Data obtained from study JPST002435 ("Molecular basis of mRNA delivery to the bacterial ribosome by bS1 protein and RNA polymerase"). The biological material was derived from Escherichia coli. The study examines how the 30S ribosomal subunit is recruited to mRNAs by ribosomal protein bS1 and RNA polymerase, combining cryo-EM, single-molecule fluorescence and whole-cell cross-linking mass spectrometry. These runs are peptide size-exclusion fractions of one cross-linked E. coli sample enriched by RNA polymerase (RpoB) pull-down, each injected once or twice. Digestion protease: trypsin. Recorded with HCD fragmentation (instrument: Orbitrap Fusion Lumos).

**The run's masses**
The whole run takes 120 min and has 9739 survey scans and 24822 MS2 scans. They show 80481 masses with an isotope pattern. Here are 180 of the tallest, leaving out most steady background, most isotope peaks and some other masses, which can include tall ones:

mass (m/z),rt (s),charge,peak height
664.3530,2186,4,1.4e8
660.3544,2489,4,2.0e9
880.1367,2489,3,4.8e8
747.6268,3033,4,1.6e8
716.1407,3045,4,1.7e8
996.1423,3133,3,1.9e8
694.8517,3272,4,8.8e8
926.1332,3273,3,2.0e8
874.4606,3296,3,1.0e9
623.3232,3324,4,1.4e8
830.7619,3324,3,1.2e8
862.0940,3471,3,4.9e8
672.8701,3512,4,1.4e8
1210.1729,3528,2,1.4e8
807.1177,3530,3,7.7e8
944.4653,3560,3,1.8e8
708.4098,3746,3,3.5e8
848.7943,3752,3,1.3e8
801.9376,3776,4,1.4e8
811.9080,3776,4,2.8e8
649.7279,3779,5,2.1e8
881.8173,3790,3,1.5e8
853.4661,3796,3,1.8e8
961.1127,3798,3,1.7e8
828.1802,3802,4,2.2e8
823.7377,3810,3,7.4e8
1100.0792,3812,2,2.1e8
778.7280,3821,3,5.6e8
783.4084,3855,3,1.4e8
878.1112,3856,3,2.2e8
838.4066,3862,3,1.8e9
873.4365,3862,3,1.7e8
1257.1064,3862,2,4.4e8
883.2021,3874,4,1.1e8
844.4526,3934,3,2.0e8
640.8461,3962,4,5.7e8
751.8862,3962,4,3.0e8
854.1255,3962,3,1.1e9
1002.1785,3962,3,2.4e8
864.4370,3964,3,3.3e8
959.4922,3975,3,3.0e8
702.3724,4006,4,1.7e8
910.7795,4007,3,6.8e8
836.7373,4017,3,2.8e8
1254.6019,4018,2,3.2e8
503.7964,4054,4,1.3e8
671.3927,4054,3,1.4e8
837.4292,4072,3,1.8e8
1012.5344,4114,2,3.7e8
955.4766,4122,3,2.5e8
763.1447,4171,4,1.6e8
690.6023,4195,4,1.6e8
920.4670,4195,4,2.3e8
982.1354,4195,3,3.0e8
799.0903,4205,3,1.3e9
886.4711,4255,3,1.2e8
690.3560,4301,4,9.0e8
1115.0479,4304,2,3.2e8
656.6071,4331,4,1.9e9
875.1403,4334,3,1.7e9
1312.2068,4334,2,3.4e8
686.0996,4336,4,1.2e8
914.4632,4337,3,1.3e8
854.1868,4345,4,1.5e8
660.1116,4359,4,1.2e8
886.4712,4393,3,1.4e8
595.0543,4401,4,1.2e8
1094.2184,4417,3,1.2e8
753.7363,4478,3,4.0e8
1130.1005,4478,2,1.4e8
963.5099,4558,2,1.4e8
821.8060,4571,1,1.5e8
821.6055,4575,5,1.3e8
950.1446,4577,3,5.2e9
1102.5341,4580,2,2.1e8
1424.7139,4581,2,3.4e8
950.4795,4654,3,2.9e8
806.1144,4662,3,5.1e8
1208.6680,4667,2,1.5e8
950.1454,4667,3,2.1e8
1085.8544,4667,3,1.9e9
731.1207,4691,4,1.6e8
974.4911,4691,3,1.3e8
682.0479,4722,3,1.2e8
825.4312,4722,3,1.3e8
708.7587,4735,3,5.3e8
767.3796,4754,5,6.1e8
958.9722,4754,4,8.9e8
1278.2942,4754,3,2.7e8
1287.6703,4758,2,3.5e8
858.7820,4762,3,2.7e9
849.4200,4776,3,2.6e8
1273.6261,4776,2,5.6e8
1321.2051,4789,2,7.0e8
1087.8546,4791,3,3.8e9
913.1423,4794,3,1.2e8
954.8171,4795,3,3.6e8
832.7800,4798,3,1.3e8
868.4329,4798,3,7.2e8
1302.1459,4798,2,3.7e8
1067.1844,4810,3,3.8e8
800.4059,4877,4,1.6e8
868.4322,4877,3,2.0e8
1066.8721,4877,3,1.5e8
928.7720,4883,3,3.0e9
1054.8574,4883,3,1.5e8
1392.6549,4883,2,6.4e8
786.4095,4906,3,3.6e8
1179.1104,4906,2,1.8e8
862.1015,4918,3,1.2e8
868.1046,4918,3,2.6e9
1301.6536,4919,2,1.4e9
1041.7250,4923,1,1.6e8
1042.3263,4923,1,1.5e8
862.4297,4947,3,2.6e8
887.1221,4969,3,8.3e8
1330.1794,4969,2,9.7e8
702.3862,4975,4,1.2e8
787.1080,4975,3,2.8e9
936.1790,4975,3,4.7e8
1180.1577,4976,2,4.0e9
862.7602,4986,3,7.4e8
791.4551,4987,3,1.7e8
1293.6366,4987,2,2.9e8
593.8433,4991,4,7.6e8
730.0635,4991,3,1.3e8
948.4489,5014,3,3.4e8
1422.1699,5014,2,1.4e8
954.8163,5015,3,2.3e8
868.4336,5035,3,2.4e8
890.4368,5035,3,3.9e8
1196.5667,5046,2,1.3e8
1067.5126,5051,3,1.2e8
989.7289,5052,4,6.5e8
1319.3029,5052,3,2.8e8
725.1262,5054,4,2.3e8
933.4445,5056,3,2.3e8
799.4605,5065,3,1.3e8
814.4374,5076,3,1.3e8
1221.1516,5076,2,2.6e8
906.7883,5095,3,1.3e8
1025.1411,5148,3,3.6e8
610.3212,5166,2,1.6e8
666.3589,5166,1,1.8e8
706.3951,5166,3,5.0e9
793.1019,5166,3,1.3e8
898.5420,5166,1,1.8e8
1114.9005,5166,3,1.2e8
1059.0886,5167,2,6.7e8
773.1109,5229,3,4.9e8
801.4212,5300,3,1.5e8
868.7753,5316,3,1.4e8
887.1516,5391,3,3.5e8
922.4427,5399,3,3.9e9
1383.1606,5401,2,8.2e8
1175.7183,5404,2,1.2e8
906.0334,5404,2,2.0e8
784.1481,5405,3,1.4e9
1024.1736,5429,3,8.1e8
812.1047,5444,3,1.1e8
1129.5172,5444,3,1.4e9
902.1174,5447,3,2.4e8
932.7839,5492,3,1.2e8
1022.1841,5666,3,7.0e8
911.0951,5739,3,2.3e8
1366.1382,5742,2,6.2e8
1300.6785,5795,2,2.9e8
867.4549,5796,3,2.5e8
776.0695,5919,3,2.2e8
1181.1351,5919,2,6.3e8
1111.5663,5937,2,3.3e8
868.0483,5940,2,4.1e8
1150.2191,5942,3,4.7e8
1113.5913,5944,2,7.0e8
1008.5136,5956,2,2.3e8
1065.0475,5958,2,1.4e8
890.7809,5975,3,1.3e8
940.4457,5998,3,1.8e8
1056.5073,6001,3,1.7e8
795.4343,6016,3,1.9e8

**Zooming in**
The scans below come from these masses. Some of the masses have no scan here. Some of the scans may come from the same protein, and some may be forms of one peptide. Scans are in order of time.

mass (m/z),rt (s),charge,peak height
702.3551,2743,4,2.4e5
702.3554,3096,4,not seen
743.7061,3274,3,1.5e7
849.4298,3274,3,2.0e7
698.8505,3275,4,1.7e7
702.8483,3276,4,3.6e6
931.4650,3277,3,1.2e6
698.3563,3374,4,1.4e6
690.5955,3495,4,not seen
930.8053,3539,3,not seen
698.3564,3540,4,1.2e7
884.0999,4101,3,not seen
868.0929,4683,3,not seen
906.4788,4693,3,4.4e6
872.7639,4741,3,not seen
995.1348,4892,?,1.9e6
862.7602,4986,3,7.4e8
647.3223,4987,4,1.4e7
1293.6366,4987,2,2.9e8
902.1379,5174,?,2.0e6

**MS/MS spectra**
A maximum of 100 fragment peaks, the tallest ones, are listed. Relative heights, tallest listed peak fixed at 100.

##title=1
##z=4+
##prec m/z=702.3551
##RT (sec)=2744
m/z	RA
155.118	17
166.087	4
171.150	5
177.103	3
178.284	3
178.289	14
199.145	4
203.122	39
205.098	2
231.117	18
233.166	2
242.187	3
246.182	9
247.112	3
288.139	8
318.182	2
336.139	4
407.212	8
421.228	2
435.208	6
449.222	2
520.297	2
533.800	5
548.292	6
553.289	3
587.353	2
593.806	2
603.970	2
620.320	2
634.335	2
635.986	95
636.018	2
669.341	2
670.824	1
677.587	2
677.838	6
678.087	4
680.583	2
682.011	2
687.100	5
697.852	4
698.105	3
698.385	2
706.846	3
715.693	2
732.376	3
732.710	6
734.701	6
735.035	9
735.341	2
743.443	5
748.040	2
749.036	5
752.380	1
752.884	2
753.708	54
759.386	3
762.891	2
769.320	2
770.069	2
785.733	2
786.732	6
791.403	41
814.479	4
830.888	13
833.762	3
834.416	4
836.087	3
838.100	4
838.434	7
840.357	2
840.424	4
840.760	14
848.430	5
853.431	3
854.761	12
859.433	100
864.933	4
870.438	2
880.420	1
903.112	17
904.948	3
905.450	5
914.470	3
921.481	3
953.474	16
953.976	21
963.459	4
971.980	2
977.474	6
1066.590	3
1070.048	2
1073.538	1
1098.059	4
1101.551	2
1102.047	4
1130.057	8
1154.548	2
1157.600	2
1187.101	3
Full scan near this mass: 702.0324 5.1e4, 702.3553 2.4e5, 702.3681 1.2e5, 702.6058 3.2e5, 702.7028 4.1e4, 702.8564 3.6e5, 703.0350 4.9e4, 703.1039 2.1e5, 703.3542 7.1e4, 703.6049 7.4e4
Peaks accounted for:
177.103 → int(GF-28)
203.122 → a2
205.098 → int(GF)
231.117 → b2
288.139 → b3
318.182 → int(GFI)
336.139 → int(MGF)
407.212 → a4
435.208 → b4
449.222 → int(MGFI)
520.297 → a5
548.292 → b5
553.289 → y9(2+)
620.320 → y5
677.587 → y25(4+)
677.838 → y25(4+) isotope
678.087 → y25(4+) 2nd isotope
682.011 → y18(3+)
697.852 → precursor-18(4+)
698.105 → precursor-18(4+) isotope
715.693 → y19(3+)
734.701 → y20(3+)
735.035 → y20(3+) isotope
735.341 → y6
753.708 → y21(3+)
759.386 → y13(2+)
791.403 → y22(3+)
834.416 → y7
840.424 → y23(3+)
859.433 → y24(3+)
903.112 → y25(3+)
921.481 → y16(2+)
977.474 → y8
1098.059 → y21-64(2+)
1101.551 → y20(2+)
1102.047 → y20(2+) isotope
1130.057 → y21(2+)
Potential peptides:
- VMGFIGGTSDRPAPISDKE(+14.02)VDAIM(+15.99)NR, 70%

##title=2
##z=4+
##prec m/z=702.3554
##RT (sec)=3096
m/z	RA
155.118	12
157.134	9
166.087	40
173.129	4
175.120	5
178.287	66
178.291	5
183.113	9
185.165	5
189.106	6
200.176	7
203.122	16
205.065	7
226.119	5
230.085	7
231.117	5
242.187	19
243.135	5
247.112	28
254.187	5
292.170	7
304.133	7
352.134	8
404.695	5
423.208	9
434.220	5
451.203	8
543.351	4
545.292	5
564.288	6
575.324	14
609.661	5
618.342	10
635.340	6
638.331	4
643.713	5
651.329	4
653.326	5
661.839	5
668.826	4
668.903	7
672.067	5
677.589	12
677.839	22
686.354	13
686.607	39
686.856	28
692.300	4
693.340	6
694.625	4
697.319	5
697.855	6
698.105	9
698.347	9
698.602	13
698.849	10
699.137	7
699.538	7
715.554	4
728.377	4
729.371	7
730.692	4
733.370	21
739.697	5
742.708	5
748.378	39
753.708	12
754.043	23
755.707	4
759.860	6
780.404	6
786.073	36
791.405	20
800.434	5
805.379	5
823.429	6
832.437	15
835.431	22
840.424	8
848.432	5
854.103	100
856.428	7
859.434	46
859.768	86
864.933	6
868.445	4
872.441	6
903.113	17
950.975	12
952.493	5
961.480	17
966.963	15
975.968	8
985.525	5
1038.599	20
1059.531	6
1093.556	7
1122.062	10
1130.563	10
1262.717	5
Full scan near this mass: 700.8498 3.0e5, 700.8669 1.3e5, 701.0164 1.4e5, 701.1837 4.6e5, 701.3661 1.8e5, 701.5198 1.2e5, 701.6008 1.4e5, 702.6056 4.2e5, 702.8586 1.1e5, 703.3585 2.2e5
Peaks accounted for:
183.113 → b2-64
247.112 → b2
304.133 → b3
352.134 → int(M(+15.99)GF)
423.208 → a4
434.220 → y3
451.203 → b4
545.292 → y9(2+)
564.288 → b5
618.342 → y5
653.326 → b13(2+)
677.589 → y25(4+)
677.839 → y25(4+) isotope
686.354 → precursor-64(4+)
686.607 → precursor-64(4+) isotope
686.856 → precursor-64(4+) 2nd isotope
697.855 → precursor-18(4+)
698.105 → precursor-17(4+)
729.371 → y20(3+)
733.370 → y6
748.378 → y21(3+)
754.043 → b22(3+)
786.073 → y22(3+)
832.437 → y7
835.431 → y15(2+)
854.103 → y24(3+)
903.113 → y25(3+)
961.480 → y8
1093.556 → y20(2+)
1122.062 → y21(2+)
1130.563 → b22(2+)
Potential peptides:
- VM(+15.99)GFIGGTSDRPAPISDKEVDAIMNR(+14.02), 50%
- VM(+15.99)GFIGGTSDRPAPISDKEVD(+14.02)AIMNR, 15%

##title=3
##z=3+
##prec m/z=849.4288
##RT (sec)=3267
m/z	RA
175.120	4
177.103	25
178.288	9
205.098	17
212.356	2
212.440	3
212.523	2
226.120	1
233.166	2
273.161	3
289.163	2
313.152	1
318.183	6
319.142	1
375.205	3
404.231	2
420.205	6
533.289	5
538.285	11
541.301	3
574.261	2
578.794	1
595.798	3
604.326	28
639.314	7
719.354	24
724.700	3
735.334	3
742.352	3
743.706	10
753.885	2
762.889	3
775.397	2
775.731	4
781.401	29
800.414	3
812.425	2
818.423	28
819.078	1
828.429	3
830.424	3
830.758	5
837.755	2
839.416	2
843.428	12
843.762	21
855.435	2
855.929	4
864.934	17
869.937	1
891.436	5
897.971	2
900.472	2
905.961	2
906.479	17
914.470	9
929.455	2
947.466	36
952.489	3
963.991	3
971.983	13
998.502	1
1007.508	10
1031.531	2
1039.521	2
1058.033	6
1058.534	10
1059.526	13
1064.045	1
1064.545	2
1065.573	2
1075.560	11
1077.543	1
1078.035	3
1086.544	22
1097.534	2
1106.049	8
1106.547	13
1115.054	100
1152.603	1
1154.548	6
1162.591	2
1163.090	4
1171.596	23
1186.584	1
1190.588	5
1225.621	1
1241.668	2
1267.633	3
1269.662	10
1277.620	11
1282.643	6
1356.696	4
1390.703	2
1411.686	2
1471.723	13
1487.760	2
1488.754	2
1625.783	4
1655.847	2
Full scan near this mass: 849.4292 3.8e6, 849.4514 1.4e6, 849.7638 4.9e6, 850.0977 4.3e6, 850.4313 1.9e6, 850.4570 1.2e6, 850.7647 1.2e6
Peaks accounted for:
175.120 → y1
177.103 → a2
205.098 → b2
289.163 → y2
318.183 → b3
375.205 → b4
420.205 → y3
533.289 → y4
538.285 → y9(2+)
541.301 → int(PISDK)
578.794 → b12(2+)
595.798 → y10(2+)
604.326 → y5
639.314 → y11(2+)
719.354 → y6
735.334 → b8
743.706 → y21(3+)
781.401 → y22(3+)
800.414 → b16(2+)
818.423 → y7
828.429 → y15(2+)
830.424 → y23(3+)
830.758 → y23(3+) isotope
843.428 → precursor-18(3+)
843.762 → precursor-17(3+)
855.929 → b17-18(2+)
864.934 → b17(2+)
891.436 → b9
897.971 → y16-17(2+)
905.961 → b18-17(2+)
906.479 → y16(2+)
914.470 → b18(2+)
929.455 → y8-18
947.466 → y8
963.991 → y17(2+)
971.983 → b19(2+)
998.502 → b20-18(2+)
1007.508 → b20(2+)
1031.531 → a11
1058.033 → y19(2+)
1058.534 → y9-17
1059.526 → b11
1064.045 → b21(2+)
1064.545 → b21(2+) isotope
1075.560 → y9
1077.543 → y20-18(2+)
1078.035 → y20-17(2+)
1086.544 → y20(2+)
1106.049 → y21-18(2+)
1106.547 → y21-17(2+)
1115.054 → y21(2+)
1162.591 → y22-18(2+)
1163.090 → y22-17(2+)
1171.596 → y22(2+)
1186.584 → b23(2+)
1190.588 → y10
1241.668 → a13
1269.662 → b13
1277.620 → y11
1356.696 → b14
1390.703 → y12
1471.723 → b15
1487.760 → y13
1488.754 → y13 isotope
1655.847 → y15
Potential peptides:
- GFIGGTSDRPAPISDKEVDAIMNR, 99%

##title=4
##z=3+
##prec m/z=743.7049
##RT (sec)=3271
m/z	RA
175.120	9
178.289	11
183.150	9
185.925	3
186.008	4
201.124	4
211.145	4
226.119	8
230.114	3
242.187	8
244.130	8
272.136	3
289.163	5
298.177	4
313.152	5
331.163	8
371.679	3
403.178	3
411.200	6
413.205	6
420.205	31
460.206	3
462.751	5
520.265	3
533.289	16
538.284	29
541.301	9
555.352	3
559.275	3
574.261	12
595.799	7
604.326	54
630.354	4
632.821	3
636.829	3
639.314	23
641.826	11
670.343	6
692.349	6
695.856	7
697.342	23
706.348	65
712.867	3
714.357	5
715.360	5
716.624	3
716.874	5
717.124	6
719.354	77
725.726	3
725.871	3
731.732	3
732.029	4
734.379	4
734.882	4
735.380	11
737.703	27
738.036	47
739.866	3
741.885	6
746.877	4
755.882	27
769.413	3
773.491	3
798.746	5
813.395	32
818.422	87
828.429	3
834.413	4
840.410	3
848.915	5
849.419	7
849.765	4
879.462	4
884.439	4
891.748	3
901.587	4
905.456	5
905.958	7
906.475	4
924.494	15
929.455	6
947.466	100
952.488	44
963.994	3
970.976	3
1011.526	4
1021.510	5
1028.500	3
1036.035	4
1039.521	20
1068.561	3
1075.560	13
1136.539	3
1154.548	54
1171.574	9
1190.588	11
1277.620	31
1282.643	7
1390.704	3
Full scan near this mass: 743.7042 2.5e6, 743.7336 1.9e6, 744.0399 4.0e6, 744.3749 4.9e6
Compared with scan 3, this peptide measures about 317.17 Da lighter. The two peak together, so the shorter may have broken off the longer in the ion source. Recurring here: scan 3's y10, y10(2+), y11, y11(2+), y12, y15(2+), y16(2+) and y17(2+). Moved by the same mass, divided by the ion's charge: scan 3's b9 to 574.261 (b6 here), b13 to 952.488 (b10 here), b14 to 1039.521 (b11 here), b15 to 1154.548 (b12 here), b16(2+) to 641.826 (b13(2+) here).
Peaks accounted for:
175.120 → y1
183.150 → int(PI-28)
201.124 → int(IS)
211.145 → int(PI)
244.130 → int(DK)
272.136 → y2-17
289.163 → y2
298.177 → int(PIS)
313.152 → int(SDK-18)
331.163 → int(SDK)
371.679 → b8(2+)
403.178 → y3-17
411.200 → b9-18(2+)
413.205 → int(PISD)
420.205 → y3
460.206 → int(SDKE)
520.265 → b11(2+)
533.289 → y4
538.284 → y9(2+)
541.301 → int(PISDK)
574.261 → b6
595.799 → y10(2+)
604.326 → y5
632.821 → b13-18(2+)
639.314 → y11(2+)
641.826 → b13(2+)
670.343 → int(PISDKE)
695.856 → y12(2+)
697.342 → b14-18(2+)
706.348 → b14(2+)
719.354 → y6
735.380 → y13-18(2+)
737.703 → precursor-18(3+)
738.036 → precursor-17(3+)
746.877 → b15-18(2+)
755.882 → b15(2+)
813.395 → b16(2+)
818.422 → y7
828.429 → y15(2+)
848.915 → b17(2+)
849.419 → b17(2+) isotope
905.456 → b18(2+)
905.958 → b18(2+) isotope
906.475 → y16(2+)
924.494 → a10
929.455 → y8-18
947.466 → y8
952.488 → b10
963.994 → y17(2+)
970.976 → b19(2+)
1011.526 → a11
1021.510 → b11-18
1039.521 → b11
1075.560 → y9
1136.539 → b12-18
1154.548 → b12
1190.588 → y10
1277.620 → y11
1282.643 → b13
1390.704 → y12
Potential peptides:
- GGTSDRPAPISDKEVDAIMNR, 99%

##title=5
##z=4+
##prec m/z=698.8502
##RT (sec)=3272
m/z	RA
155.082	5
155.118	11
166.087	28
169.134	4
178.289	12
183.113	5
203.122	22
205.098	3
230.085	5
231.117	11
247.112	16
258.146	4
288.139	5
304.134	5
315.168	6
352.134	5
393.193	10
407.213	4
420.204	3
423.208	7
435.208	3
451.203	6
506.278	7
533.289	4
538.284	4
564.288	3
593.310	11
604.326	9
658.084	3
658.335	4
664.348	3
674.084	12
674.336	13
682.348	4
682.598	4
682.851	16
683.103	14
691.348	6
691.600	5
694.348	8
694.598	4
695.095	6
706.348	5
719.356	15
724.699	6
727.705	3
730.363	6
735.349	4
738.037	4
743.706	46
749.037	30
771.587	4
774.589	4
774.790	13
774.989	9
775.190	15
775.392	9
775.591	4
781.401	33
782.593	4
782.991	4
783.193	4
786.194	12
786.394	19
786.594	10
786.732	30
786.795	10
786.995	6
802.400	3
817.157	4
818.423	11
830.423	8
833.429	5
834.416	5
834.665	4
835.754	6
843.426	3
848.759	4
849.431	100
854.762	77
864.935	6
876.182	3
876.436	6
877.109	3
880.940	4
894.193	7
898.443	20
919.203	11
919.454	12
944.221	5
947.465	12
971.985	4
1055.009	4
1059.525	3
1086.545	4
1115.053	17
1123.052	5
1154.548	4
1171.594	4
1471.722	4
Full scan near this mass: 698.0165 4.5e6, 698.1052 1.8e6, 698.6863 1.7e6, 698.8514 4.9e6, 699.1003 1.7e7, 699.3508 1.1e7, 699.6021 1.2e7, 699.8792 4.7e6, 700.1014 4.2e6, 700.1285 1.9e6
Relative to scan 3, the neutral mass is about 246.11 Da heavier. The two peak together, so the shorter may have broken off the longer in the ion source. The peaks in common include that scan's y8, y9(2+), y20(2+), y21(2+), y21(3+), y22(2+), y22(3+) and y23(3+). Moved by the same mass: scan 3's b2 to 451.203 (b4 here), b3 to 564.288 (b5 here).
Peaks accounted for:
183.113 → b2-64
247.112 → b2
304.134 → b3
352.134 → int(M(+15.99)GF)
420.204 → y3
423.208 → a4
451.203 → b4
533.289 → y4
538.284 → y9(2+)
564.288 → b5
604.326 → y5
674.084 → y25(4+)
674.336 → y25(4+) isotope
682.851 → precursor-64(4+)
683.103 → precursor-64(4+) isotope
694.348 → precursor-18(4+)
694.598 → precursor-17(4+)
719.356 → y6
724.699 → y20(3+)
730.363 → b21(3+)
743.706 → y21(3+)
781.401 → y22(3+)
818.423 → y7
830.423 → y23(3+)
849.431 → y24(3+)
898.443 → y25(3+)
947.465 → y8
1086.545 → y20(2+)
1115.053 → y21(2+)
1171.594 → y22(2+)
Potential peptides:
- VM(+15.99)GFIGGTSDRPAPISDKEVDAIMNR, 99%

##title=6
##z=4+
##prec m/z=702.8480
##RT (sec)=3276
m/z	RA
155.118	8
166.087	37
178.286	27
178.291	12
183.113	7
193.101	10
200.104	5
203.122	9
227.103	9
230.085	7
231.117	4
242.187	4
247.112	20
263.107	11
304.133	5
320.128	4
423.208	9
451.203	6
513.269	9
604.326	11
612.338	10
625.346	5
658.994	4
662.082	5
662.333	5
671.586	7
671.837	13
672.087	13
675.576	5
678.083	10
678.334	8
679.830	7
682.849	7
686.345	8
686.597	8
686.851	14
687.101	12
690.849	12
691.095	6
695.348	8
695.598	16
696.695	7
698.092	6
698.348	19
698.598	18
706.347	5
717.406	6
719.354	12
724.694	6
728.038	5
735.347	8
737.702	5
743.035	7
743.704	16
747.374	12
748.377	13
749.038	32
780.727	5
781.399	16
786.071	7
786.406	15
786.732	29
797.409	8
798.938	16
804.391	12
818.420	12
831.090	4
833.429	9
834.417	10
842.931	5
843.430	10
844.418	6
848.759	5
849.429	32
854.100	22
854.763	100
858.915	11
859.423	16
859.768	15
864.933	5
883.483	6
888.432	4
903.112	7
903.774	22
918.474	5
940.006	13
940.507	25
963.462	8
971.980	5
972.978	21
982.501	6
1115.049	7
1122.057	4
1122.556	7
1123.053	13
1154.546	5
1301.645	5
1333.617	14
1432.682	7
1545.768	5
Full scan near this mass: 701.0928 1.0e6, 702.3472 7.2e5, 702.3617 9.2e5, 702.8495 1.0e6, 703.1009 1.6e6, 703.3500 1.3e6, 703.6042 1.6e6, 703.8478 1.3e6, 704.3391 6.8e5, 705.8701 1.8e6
Against scan 5, this peptide measures about 15.99 Da heavier. The peaks in common include that scan's b2, b3 and b4. Shifted by that mass, divided by the ion's charge: scan 5's y6 to 735.347, y7 to 834.417, y8 to 963.462, y21(2+) to 1123.053, y21(3+) to 749.038.
Peaks accounted for:
183.113 → b2-64
247.112 → b2
304.133 → b3
423.208 → a4
451.203 → b4
658.994 → b19(3+)
678.083 → y25(4+)
678.334 → b7
686.851 → precursor-64(4+)
687.101 → precursor-64(4+) isotope
698.348 → precursor-18(4+)
698.598 → precursor-17(4+)
735.347 → y6
749.038 → y21(3+)
786.732 → y22(3+)
834.417 → y7
854.763 → y24(3+)
859.423 → b17(2+)
903.774 → y25(3+)
963.462 → y8
1123.053 → y21(2+)
Potential peptides:
- VM(+15.99)GFIGGTSDRPAPISDKEVDAIM(+15.99)NR, 90%

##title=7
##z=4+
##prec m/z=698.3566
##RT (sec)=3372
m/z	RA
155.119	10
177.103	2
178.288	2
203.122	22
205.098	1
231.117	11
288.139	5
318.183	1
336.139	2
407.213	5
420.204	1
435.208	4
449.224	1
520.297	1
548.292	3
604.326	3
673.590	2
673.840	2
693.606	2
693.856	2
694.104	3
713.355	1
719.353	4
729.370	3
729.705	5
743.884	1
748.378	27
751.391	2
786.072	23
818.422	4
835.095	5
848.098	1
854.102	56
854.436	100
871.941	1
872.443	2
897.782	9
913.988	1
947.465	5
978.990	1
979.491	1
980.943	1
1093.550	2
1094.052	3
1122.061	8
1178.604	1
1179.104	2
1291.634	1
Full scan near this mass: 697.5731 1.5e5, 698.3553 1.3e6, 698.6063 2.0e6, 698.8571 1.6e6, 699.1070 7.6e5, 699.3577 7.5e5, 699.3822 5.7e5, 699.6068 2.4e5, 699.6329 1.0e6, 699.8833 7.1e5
Peaks accounted for: no assignments
Potential peptides: no peptide assigned

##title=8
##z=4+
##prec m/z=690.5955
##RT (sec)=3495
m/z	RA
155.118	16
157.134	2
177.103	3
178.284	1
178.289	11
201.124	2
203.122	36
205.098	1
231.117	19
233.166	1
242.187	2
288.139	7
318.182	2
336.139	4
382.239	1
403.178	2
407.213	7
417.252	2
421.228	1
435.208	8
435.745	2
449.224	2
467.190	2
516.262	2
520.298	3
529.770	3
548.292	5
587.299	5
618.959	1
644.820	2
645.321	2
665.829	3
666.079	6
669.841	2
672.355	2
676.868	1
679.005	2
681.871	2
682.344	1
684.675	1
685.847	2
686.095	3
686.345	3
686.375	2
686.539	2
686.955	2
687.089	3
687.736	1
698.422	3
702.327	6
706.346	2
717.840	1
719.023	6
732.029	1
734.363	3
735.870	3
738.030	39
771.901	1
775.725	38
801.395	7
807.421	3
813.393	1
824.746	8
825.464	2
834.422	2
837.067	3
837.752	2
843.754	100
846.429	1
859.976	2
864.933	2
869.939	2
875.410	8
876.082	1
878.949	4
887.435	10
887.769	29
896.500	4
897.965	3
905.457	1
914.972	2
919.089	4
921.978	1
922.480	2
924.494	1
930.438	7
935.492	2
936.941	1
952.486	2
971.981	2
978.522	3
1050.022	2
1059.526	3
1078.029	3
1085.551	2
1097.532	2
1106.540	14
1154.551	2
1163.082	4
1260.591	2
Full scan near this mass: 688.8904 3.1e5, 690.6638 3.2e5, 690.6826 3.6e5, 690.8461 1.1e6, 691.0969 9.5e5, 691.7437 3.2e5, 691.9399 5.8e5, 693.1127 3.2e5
Peaks accounted for:
177.103 → int(GF-28)
201.124 → int(IS)
203.122 → a2
205.098 → int(GF)
231.117 → b2
288.139 → b3
318.182 → int(GFI)
336.139 → int(MGF)
403.178 → y3
407.213 → a4
435.208 → b4
449.224 → int(MGFI)
516.262 → y4
520.298 → a5
529.770 → y9(2+)
548.292 → b5
587.299 → y5
645.321 → b13(2+)
665.829 → y25(4+)
666.079 → y25(4+) isotope
686.095 → precursor-18(4+)
686.345 → precursor-17(4+)
702.327 → y6
719.023 → y20(3+)
735.870 → y13(2+)
738.030 → y21(3+)
775.725 → y22(3+)
801.395 → y7
824.746 → y23(3+)
843.754 → y24(3+)
887.435 → y25(3+)
887.769 → y25(3+) isotope
897.965 → y16(2+)
930.438 → y8
1078.029 → y20(2+)
1097.532 → y21-18(2+)
1106.540 → y21(2+)
1163.082 → y22(2+)
1260.591 → y11
Potential peptides:
- VMGFIGGTSDRPAPISDKEVDAIMN(-17.03)R, 70%

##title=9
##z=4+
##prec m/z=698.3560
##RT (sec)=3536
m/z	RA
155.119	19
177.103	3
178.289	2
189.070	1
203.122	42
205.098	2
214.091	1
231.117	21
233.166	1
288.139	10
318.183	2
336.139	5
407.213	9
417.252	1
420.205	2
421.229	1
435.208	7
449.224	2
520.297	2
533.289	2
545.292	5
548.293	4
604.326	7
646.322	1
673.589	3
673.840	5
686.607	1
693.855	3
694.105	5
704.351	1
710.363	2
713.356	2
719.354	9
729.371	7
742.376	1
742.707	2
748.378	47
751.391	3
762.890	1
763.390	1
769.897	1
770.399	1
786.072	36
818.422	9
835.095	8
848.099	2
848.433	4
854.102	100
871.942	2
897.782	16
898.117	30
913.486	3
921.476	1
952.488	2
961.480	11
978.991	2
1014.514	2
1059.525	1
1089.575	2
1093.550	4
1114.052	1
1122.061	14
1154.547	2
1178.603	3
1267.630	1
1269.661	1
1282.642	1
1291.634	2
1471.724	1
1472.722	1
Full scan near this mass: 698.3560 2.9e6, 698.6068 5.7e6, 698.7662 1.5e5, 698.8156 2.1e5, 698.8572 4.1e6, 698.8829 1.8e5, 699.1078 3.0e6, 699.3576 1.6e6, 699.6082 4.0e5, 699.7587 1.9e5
Relative to scan 5, the neutral mass is about 1.98 Da lighter. The peaks in common include that scan's y3, y4, y5, y6 and y7. Shifted by that mass, divided by the ion's charge: that scan's y25(3+) to 897.782, y25(4+) to 673.589.
Peaks accounted for:
177.103 → int(GF-28)
189.070 → int(MG)
203.122 → a2
205.098 → int(GF)
231.117 → b2
288.139 → b3
318.183 → int(GFI)
336.139 → int(MGF)
407.213 → a4
420.205 → y3
435.208 → b4
449.224 → int(MGFI)
520.297 → a5
533.289 → y4
545.292 → y9(2+)
548.293 → b5
604.326 → y5
646.322 → y11(2+)
673.589 → y25(4+)
673.840 → y25(4+) isotope
693.855 → b14(2+)
694.105 → precursor-17(4+)
710.363 → y19(3+)
719.354 → y6
729.371 → y20(3+)
748.378 → y21(3+)
751.391 → y13(2+)
763.390 → b8
786.072 → y22(3+)
818.422 → y7
835.095 → y23(3+)
854.102 → y24(3+)
897.782 → y25(3+)
898.117 → y25(3+) isotope
913.486 → y16(2+)
961.480 → y8
1014.514 → y18(2+)
1089.575 → y9
1093.550 → y20(2+)
1122.061 → y21(2+)
1178.603 → y22(2+)
1291.634 → y11
Potential peptides:
- VMGFIGGTSDRPAPISDKE(+14.02)VDAIMNR, 90%

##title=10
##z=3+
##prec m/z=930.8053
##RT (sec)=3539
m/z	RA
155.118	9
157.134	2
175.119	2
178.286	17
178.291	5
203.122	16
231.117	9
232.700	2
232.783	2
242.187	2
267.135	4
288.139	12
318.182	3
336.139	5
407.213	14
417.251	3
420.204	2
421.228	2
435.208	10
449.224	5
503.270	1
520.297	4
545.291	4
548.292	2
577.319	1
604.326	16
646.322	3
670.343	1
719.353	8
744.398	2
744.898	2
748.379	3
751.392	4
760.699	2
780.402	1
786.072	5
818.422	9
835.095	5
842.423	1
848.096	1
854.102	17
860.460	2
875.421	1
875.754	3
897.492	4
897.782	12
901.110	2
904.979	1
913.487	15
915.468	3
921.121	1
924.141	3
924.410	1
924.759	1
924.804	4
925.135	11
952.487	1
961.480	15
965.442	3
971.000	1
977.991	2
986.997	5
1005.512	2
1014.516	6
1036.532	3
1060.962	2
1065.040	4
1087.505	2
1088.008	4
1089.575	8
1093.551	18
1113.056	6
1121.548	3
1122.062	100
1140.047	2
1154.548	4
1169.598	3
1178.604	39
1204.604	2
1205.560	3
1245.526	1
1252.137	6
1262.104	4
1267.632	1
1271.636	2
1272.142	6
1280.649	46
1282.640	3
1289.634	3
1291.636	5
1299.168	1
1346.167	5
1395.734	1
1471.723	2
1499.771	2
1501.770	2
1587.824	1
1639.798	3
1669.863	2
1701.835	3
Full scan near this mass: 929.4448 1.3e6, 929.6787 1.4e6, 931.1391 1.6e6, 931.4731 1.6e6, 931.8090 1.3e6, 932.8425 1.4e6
Same neutral mass as scan 9, at another charge and at about the same time. Shared peaks include scan 9's y16(2+), y18(2+), y20(2+), y21(2+), y22(2+), y23(3+), y24(3+) and y25(3+).
Peaks accounted for:
175.119 → y1
203.122 → a2
231.117 → b2
288.139 → b3
318.182 → int(GFI)
336.139 → int(MGF)
407.213 → a4
420.204 → y3
435.208 → b4
449.224 → int(MGFI)
520.297 → a5
545.291 → y9(2+)
548.292 → b5
604.326 → y5
646.322 → y11(2+)
719.353 → y6
751.392 → y13(2+)
818.422 → y7
835.095 → y23(3+)
854.102 → y24(3+)
897.782 → y25(3+)
904.979 → y16-17(2+)
913.487 → y16(2+)
915.468 → b18(2+)
924.804 → precursor-18(3+)
925.135 → precursor-17(3+)
961.480 → y8
965.442 → b10
971.000 → y17(2+)
977.991 → b19-18(2+)
986.997 → b19(2+)
1005.512 → y18-18(2+)
1014.516 → y18(2+)
1036.532 → b20(2+)
1065.040 → y19(2+)
1089.575 → y9
1093.551 → y20(2+)
1113.056 → y21-18(2+)
1121.548 → b11
1122.062 → y21(2+)
1169.598 → y22-18(2+)
1178.604 → y22(2+)
1204.604 → y10
1252.137 → y23(2+)
1271.636 → b13-18
1272.142 → y24-17(2+)
1280.649 → y24(2+)
1289.634 → b13
1291.636 → y11
1346.167 → y25(2+)
1499.771 → b15
1501.770 → y13
1669.863 → y15
1701.835 → b17
Potential peptides:
- VMGFIGGTSDRPAPISDKE(+14.02)VDAIMNR, 90%

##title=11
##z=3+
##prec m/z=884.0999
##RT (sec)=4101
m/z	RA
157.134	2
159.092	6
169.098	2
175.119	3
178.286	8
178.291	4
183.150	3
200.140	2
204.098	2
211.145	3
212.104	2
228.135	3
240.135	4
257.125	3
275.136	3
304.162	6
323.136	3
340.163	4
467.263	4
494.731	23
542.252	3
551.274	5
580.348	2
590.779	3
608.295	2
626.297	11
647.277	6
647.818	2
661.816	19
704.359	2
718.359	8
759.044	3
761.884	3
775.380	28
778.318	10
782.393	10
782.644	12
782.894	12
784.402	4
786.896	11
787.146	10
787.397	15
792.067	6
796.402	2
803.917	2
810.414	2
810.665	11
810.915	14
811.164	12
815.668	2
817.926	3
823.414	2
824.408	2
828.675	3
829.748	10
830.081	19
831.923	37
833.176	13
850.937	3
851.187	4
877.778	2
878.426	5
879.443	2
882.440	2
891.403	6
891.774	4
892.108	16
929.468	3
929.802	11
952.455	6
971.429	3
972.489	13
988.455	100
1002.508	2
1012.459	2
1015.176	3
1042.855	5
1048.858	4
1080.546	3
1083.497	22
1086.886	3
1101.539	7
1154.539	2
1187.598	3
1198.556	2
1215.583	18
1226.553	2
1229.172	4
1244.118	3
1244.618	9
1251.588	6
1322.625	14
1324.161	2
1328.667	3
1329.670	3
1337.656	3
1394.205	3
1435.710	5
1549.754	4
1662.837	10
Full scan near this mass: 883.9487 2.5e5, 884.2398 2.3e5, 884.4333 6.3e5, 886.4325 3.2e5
Peaks accounted for:
169.098 → b2
175.119 → y1
183.150 → int(PI-28)
200.140 → int(IN-28)
211.145 → int(PI)
228.135 → int(IN)
240.135 → int(PAA)
304.162 → y2
467.263 → int(PAAIN)
494.731 → y8(2+)
542.252 → b10(2+)
551.274 → y9(2+)
580.348 → int(PAAINL)
590.779 → b11(2+)
608.295 → y10(2+)
626.297 → b12(2+)
647.277 → y5
661.816 → b13(2+)
718.359 → b14(2+)
775.380 → b15(2+)
778.318 → y6
784.402 → y14(2+)
823.414 → b16-17(2+)
831.923 → b16(2+)
878.426 → precursor-17(3+)
891.403 → y7
952.455 → b9
971.429 → y8-17
988.455 → y8
1002.508 → b19(2+)
1083.497 → b10
1101.539 → y9
1198.556 → y10-17
1215.583 → y10
1251.588 → b12
1322.625 → b13
1328.667 → y11
1329.670 → y11 isotope
1435.710 → b14
1549.754 → b15
1662.837 → b16
Potential peptides:
- APIEFEHGAMPAAINLPLMNNDER, 99%

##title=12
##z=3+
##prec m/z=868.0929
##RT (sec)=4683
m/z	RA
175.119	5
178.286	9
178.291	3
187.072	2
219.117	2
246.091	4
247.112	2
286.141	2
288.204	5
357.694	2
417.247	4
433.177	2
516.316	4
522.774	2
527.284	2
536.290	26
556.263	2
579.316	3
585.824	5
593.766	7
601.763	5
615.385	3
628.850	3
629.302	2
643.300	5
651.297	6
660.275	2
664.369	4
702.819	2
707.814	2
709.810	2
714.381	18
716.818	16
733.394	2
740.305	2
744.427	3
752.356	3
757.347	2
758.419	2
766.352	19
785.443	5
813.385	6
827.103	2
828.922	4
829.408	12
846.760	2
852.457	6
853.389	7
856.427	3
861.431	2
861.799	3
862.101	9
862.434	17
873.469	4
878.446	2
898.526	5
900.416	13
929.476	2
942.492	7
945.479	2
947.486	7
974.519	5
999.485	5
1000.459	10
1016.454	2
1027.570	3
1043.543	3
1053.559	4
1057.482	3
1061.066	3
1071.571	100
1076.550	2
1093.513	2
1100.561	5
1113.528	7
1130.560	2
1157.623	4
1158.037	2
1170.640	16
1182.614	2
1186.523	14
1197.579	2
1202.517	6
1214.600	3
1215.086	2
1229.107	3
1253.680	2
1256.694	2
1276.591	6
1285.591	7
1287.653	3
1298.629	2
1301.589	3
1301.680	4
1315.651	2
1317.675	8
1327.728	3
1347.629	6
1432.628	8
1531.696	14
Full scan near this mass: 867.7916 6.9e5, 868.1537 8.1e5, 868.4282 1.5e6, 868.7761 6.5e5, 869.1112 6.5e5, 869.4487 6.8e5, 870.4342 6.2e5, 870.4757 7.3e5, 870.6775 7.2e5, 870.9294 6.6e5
Peaks accounted for:
175.119 → y1
187.072 → int(GE)
219.117 → int(VM(+15.99)-28)
246.091 → int(NM)
247.112 → int(VM(+15.99))
286.141 → int(GEV)
288.204 → y2
417.247 → y3
433.177 → int(GEVM(+15.99))
516.316 → y4
527.284 → y9-18(2+)
536.290 → y9(2+)
556.263 → int(PTEEV)
585.824 → y10(2+)
593.766 → b10(2+)
615.385 → y5
643.300 → b11(2+)
707.814 → b12-18(2+)
716.818 → b12(2+)
740.305 → b6
744.427 → y6
757.347 → b13-18(2+)
766.352 → b13(2+)
846.760 → precursor-64(3+)
853.389 → b7
873.469 → y7
974.519 → y8
1000.459 → b8
1053.559 → y9-18
1057.482 → b9
1071.571 → y9
1093.513 → b19(2+)
1158.037 → b20(2+)
1170.640 → y10
1186.523 → b10
1253.680 → y11-64
1285.591 → b11
1317.675 → y11
1432.628 → b12
1531.696 → b13
Potential peptides:
- LHNMEDLFGEVM(+15.99)VPTEEVVEIR, 99%

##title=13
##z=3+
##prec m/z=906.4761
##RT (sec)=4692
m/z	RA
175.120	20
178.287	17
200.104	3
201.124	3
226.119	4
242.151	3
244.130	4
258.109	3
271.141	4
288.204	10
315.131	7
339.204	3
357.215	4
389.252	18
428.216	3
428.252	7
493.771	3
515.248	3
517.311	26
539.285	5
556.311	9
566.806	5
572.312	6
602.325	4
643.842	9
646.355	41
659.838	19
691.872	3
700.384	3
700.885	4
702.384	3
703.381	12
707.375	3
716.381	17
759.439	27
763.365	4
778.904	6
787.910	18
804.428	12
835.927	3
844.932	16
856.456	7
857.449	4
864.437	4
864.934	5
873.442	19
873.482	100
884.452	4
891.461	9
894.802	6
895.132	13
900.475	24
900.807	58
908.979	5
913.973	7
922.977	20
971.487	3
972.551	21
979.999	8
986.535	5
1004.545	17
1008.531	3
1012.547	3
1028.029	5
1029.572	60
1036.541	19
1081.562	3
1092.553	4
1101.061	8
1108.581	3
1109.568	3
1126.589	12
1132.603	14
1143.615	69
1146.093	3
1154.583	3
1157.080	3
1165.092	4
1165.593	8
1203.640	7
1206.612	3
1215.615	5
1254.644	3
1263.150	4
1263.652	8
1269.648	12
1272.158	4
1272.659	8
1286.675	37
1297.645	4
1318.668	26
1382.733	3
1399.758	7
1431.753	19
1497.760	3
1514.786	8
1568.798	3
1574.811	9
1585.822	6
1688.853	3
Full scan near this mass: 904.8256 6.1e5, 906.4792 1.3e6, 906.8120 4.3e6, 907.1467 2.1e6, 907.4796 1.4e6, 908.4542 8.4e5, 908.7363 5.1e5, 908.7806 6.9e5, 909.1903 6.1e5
Peaks accounted for: no assignments
Potential peptides: no peptide assigned

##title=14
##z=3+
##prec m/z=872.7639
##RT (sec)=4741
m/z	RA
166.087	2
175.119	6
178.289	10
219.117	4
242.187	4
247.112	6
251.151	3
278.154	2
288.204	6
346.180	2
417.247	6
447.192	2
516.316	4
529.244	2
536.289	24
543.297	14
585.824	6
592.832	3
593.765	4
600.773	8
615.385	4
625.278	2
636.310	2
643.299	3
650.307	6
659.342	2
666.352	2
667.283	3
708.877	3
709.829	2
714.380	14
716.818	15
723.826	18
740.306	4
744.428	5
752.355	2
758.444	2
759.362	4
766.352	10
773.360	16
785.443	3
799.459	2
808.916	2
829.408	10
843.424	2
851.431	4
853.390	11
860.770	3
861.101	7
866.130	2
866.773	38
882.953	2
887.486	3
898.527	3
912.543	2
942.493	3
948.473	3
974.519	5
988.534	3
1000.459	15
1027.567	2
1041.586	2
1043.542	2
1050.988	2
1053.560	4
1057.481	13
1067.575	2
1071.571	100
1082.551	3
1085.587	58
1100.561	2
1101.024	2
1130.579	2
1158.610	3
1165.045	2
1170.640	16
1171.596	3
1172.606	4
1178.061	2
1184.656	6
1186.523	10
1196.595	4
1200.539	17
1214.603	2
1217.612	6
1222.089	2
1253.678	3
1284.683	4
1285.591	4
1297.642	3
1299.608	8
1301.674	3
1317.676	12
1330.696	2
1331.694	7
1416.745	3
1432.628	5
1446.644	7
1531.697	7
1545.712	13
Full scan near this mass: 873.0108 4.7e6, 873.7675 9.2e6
Compared with scan 12, the neutral mass is about 14.01 Da heavier. Shared peaks include that scan's y5, y6, y8, y9, y9(2+), y10, y10(2+) and y11. Shifted by that mass, divided by the ion's charge: that scan's b10 to 1200.539, b10(2+) to 600.773, b11 to 1299.608, b11(2+) to 650.307, b12 to 1446.644.
Peaks accounted for:
175.119 → y1
219.117 → int(VM(+15.99)-28)
247.112 → int(VM(+15.99))
251.151 → b2
288.204 → y2
346.180 → int(VM(+15.99)V)
417.247 → y3
447.192 → int(GE(+14.02)VM(+15.99))
516.316 → y4
529.244 → b9(2+)
536.289 → y9(2+)
585.824 → y10(2+)
600.773 → b10(2+)
615.385 → y5
625.278 → b5
650.307 → b11(2+)
659.342 → y11(2+)
708.877 → y12(2+)
723.826 → b12(2+)
740.306 → b6
744.428 → y6
773.360 → b13(2+)
808.916 → y14(2+)
851.431 → precursor-64(3+)
853.390 → b7
974.519 → y8
1000.459 → b8
1050.988 → b18(2+)
1053.560 → y9-18
1057.481 → b9
1071.571 → y9
1165.045 → b20(2+)
1170.640 → y10
1200.539 → b10
1253.678 → y11-64
1299.608 → b11
1317.676 → y11
1416.745 → y12
1446.644 → b12
1545.712 → b13
Potential peptides:
- LHNMEDLFGE(+14.02)VM(+15.99)VPTEEVVEIR, 85%

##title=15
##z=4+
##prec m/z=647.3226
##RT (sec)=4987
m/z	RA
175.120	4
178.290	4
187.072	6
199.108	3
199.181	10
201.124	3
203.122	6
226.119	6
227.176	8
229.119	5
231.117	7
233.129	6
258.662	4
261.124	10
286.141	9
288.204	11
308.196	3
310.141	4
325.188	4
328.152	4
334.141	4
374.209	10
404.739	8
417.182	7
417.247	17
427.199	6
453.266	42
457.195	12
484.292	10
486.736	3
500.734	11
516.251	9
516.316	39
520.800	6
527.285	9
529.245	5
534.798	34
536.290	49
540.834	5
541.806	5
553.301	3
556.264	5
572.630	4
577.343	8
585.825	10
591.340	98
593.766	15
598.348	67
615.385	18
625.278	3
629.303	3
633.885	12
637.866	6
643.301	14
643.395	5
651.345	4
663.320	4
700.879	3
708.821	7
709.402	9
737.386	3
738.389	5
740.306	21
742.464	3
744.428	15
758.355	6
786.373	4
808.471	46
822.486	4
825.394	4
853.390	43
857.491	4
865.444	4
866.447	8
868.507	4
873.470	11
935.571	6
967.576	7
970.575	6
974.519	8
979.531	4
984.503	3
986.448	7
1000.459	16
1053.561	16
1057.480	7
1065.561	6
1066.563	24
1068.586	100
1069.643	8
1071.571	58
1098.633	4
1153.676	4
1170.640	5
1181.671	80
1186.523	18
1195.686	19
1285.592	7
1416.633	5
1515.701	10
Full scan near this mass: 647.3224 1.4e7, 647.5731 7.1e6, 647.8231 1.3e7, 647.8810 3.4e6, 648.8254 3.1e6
Relative to scan 12, this peptide measures about 16.00 Da lighter. The peaks in common include scan 12's y5, y6, y7, y8, y9, y9(2+), y10 and y10(2+). Shifted by that mass, divided by the ion's charge: that scan's b12 to 1416.633, b12(2+) to 708.821, b13 to 1515.701, b13(2+) to 758.355.
Peaks accounted for:
175.120 → y1
187.072 → int(GE)
199.108 → int(PT)
201.124 → int(DL-28)
203.122 → int(VM-28)
229.119 → int(DL)
231.117 → int(VM)
258.662 → y4(2+)
286.141 → int(GEV)
288.204 → y2
308.196 → y5(2+)
310.141 → int(PTE-18)
328.152 → int(PTE)
334.141 → int(FGE)
417.182 → int(GEVM)
417.247 → y3
427.199 → b7(2+)
457.195 → int(PTEE)
500.734 → b8(2+)
516.316 → y4
527.285 → y9-18(2+)
529.245 → b9(2+)
536.290 → y9(2+)
556.264 → int(PTEEV)
585.825 → y10(2+)
593.766 → b10(2+)
615.385 → y5
625.278 → b5
643.301 → b11(2+)
651.345 → y11(2+)
700.879 → y12(2+)
708.821 → b12(2+)
740.306 → b6
744.428 → y6
758.355 → b13(2+)
825.394 → a7
853.390 → b7
873.470 → y7
974.519 → y8
986.448 → b17(2+)
1000.459 → b8
1053.561 → y9-18
1057.480 → b9
1071.571 → y9
1170.640 → y10
1186.523 → b10
1285.592 → b11
1416.633 → b12
1515.701 → b13
Potential peptides:
- LHNMEDLFGEVMVPTEEVVEIR, 99%

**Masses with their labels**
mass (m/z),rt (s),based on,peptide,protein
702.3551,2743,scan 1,VMGFIGGTSDRPAPISDKE(+14.02)VDAIM(+15.99)NR (uncertain),"nusG, if the peptide is right"
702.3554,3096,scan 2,VM(+15.99)GFIGGTSDRPAPISDKEVDAIMNR(+14.02) (uncertain),"nusG, if the peptide is right"
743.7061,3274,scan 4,GGTSDRPAPISDKEVDAIMNR,nusG
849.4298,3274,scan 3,GFIGGTSDRPAPISDKEVDAIMNR,nusG
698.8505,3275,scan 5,VM(+15.99)GFIGGTSDRPAPISDKEVDAIMNR,nusG
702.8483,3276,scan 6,VM(+15.99)GFIGGTSDRPAPISDKEVDAIM(+15.99)NR,nusG
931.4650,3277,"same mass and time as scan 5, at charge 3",VM(+15.99)GFIGGTSDRPAPISDKEVDAIMNR,nusG
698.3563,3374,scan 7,unknown,-
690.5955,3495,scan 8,VMGFIGGTSDRPAPISDKEVDAIMN(-17.03)R (uncertain),"nusG, if the peptide is right"
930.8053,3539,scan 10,VMGFIGGTSDRPAPISDKE(+14.02)VDAIMNR,nusG
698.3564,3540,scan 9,VMGFIGGTSDRPAPISDKE(+14.02)VDAIMNR,nusG
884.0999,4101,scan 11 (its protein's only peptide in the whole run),APIEFEHGAMPAAINLPLMNNDER,selU (rests on one peptide)
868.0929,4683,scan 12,LHNMEDLFGEVM(+15.99)VPTEEVVEIR,nusG
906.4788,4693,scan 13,unknown,-
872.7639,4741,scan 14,LHNMEDLFGE(+14.02)VM(+15.99)VPTEEVVEIR,nusG
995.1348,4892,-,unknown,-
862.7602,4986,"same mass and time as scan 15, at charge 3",LHNMEDLFGEVMVPTEEVVEIR,nusG
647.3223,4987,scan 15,LHNMEDLFGEVMVPTEEVVEIR,nusG
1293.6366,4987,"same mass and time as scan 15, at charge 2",LHNMEDLFGEVMVPTEEVVEIR,nusG
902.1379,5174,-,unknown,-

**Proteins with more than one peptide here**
- Scans 3, 4, 5, 6, 9, 10, 12, 14 and 15: 4 peptides of Transcription termination/antitermination protein NusG (nusG, P0AFG1). These scans cover residues 32-53 and 89-114 of its 181 residues. Scans 1, 2 and 8 may belong here too.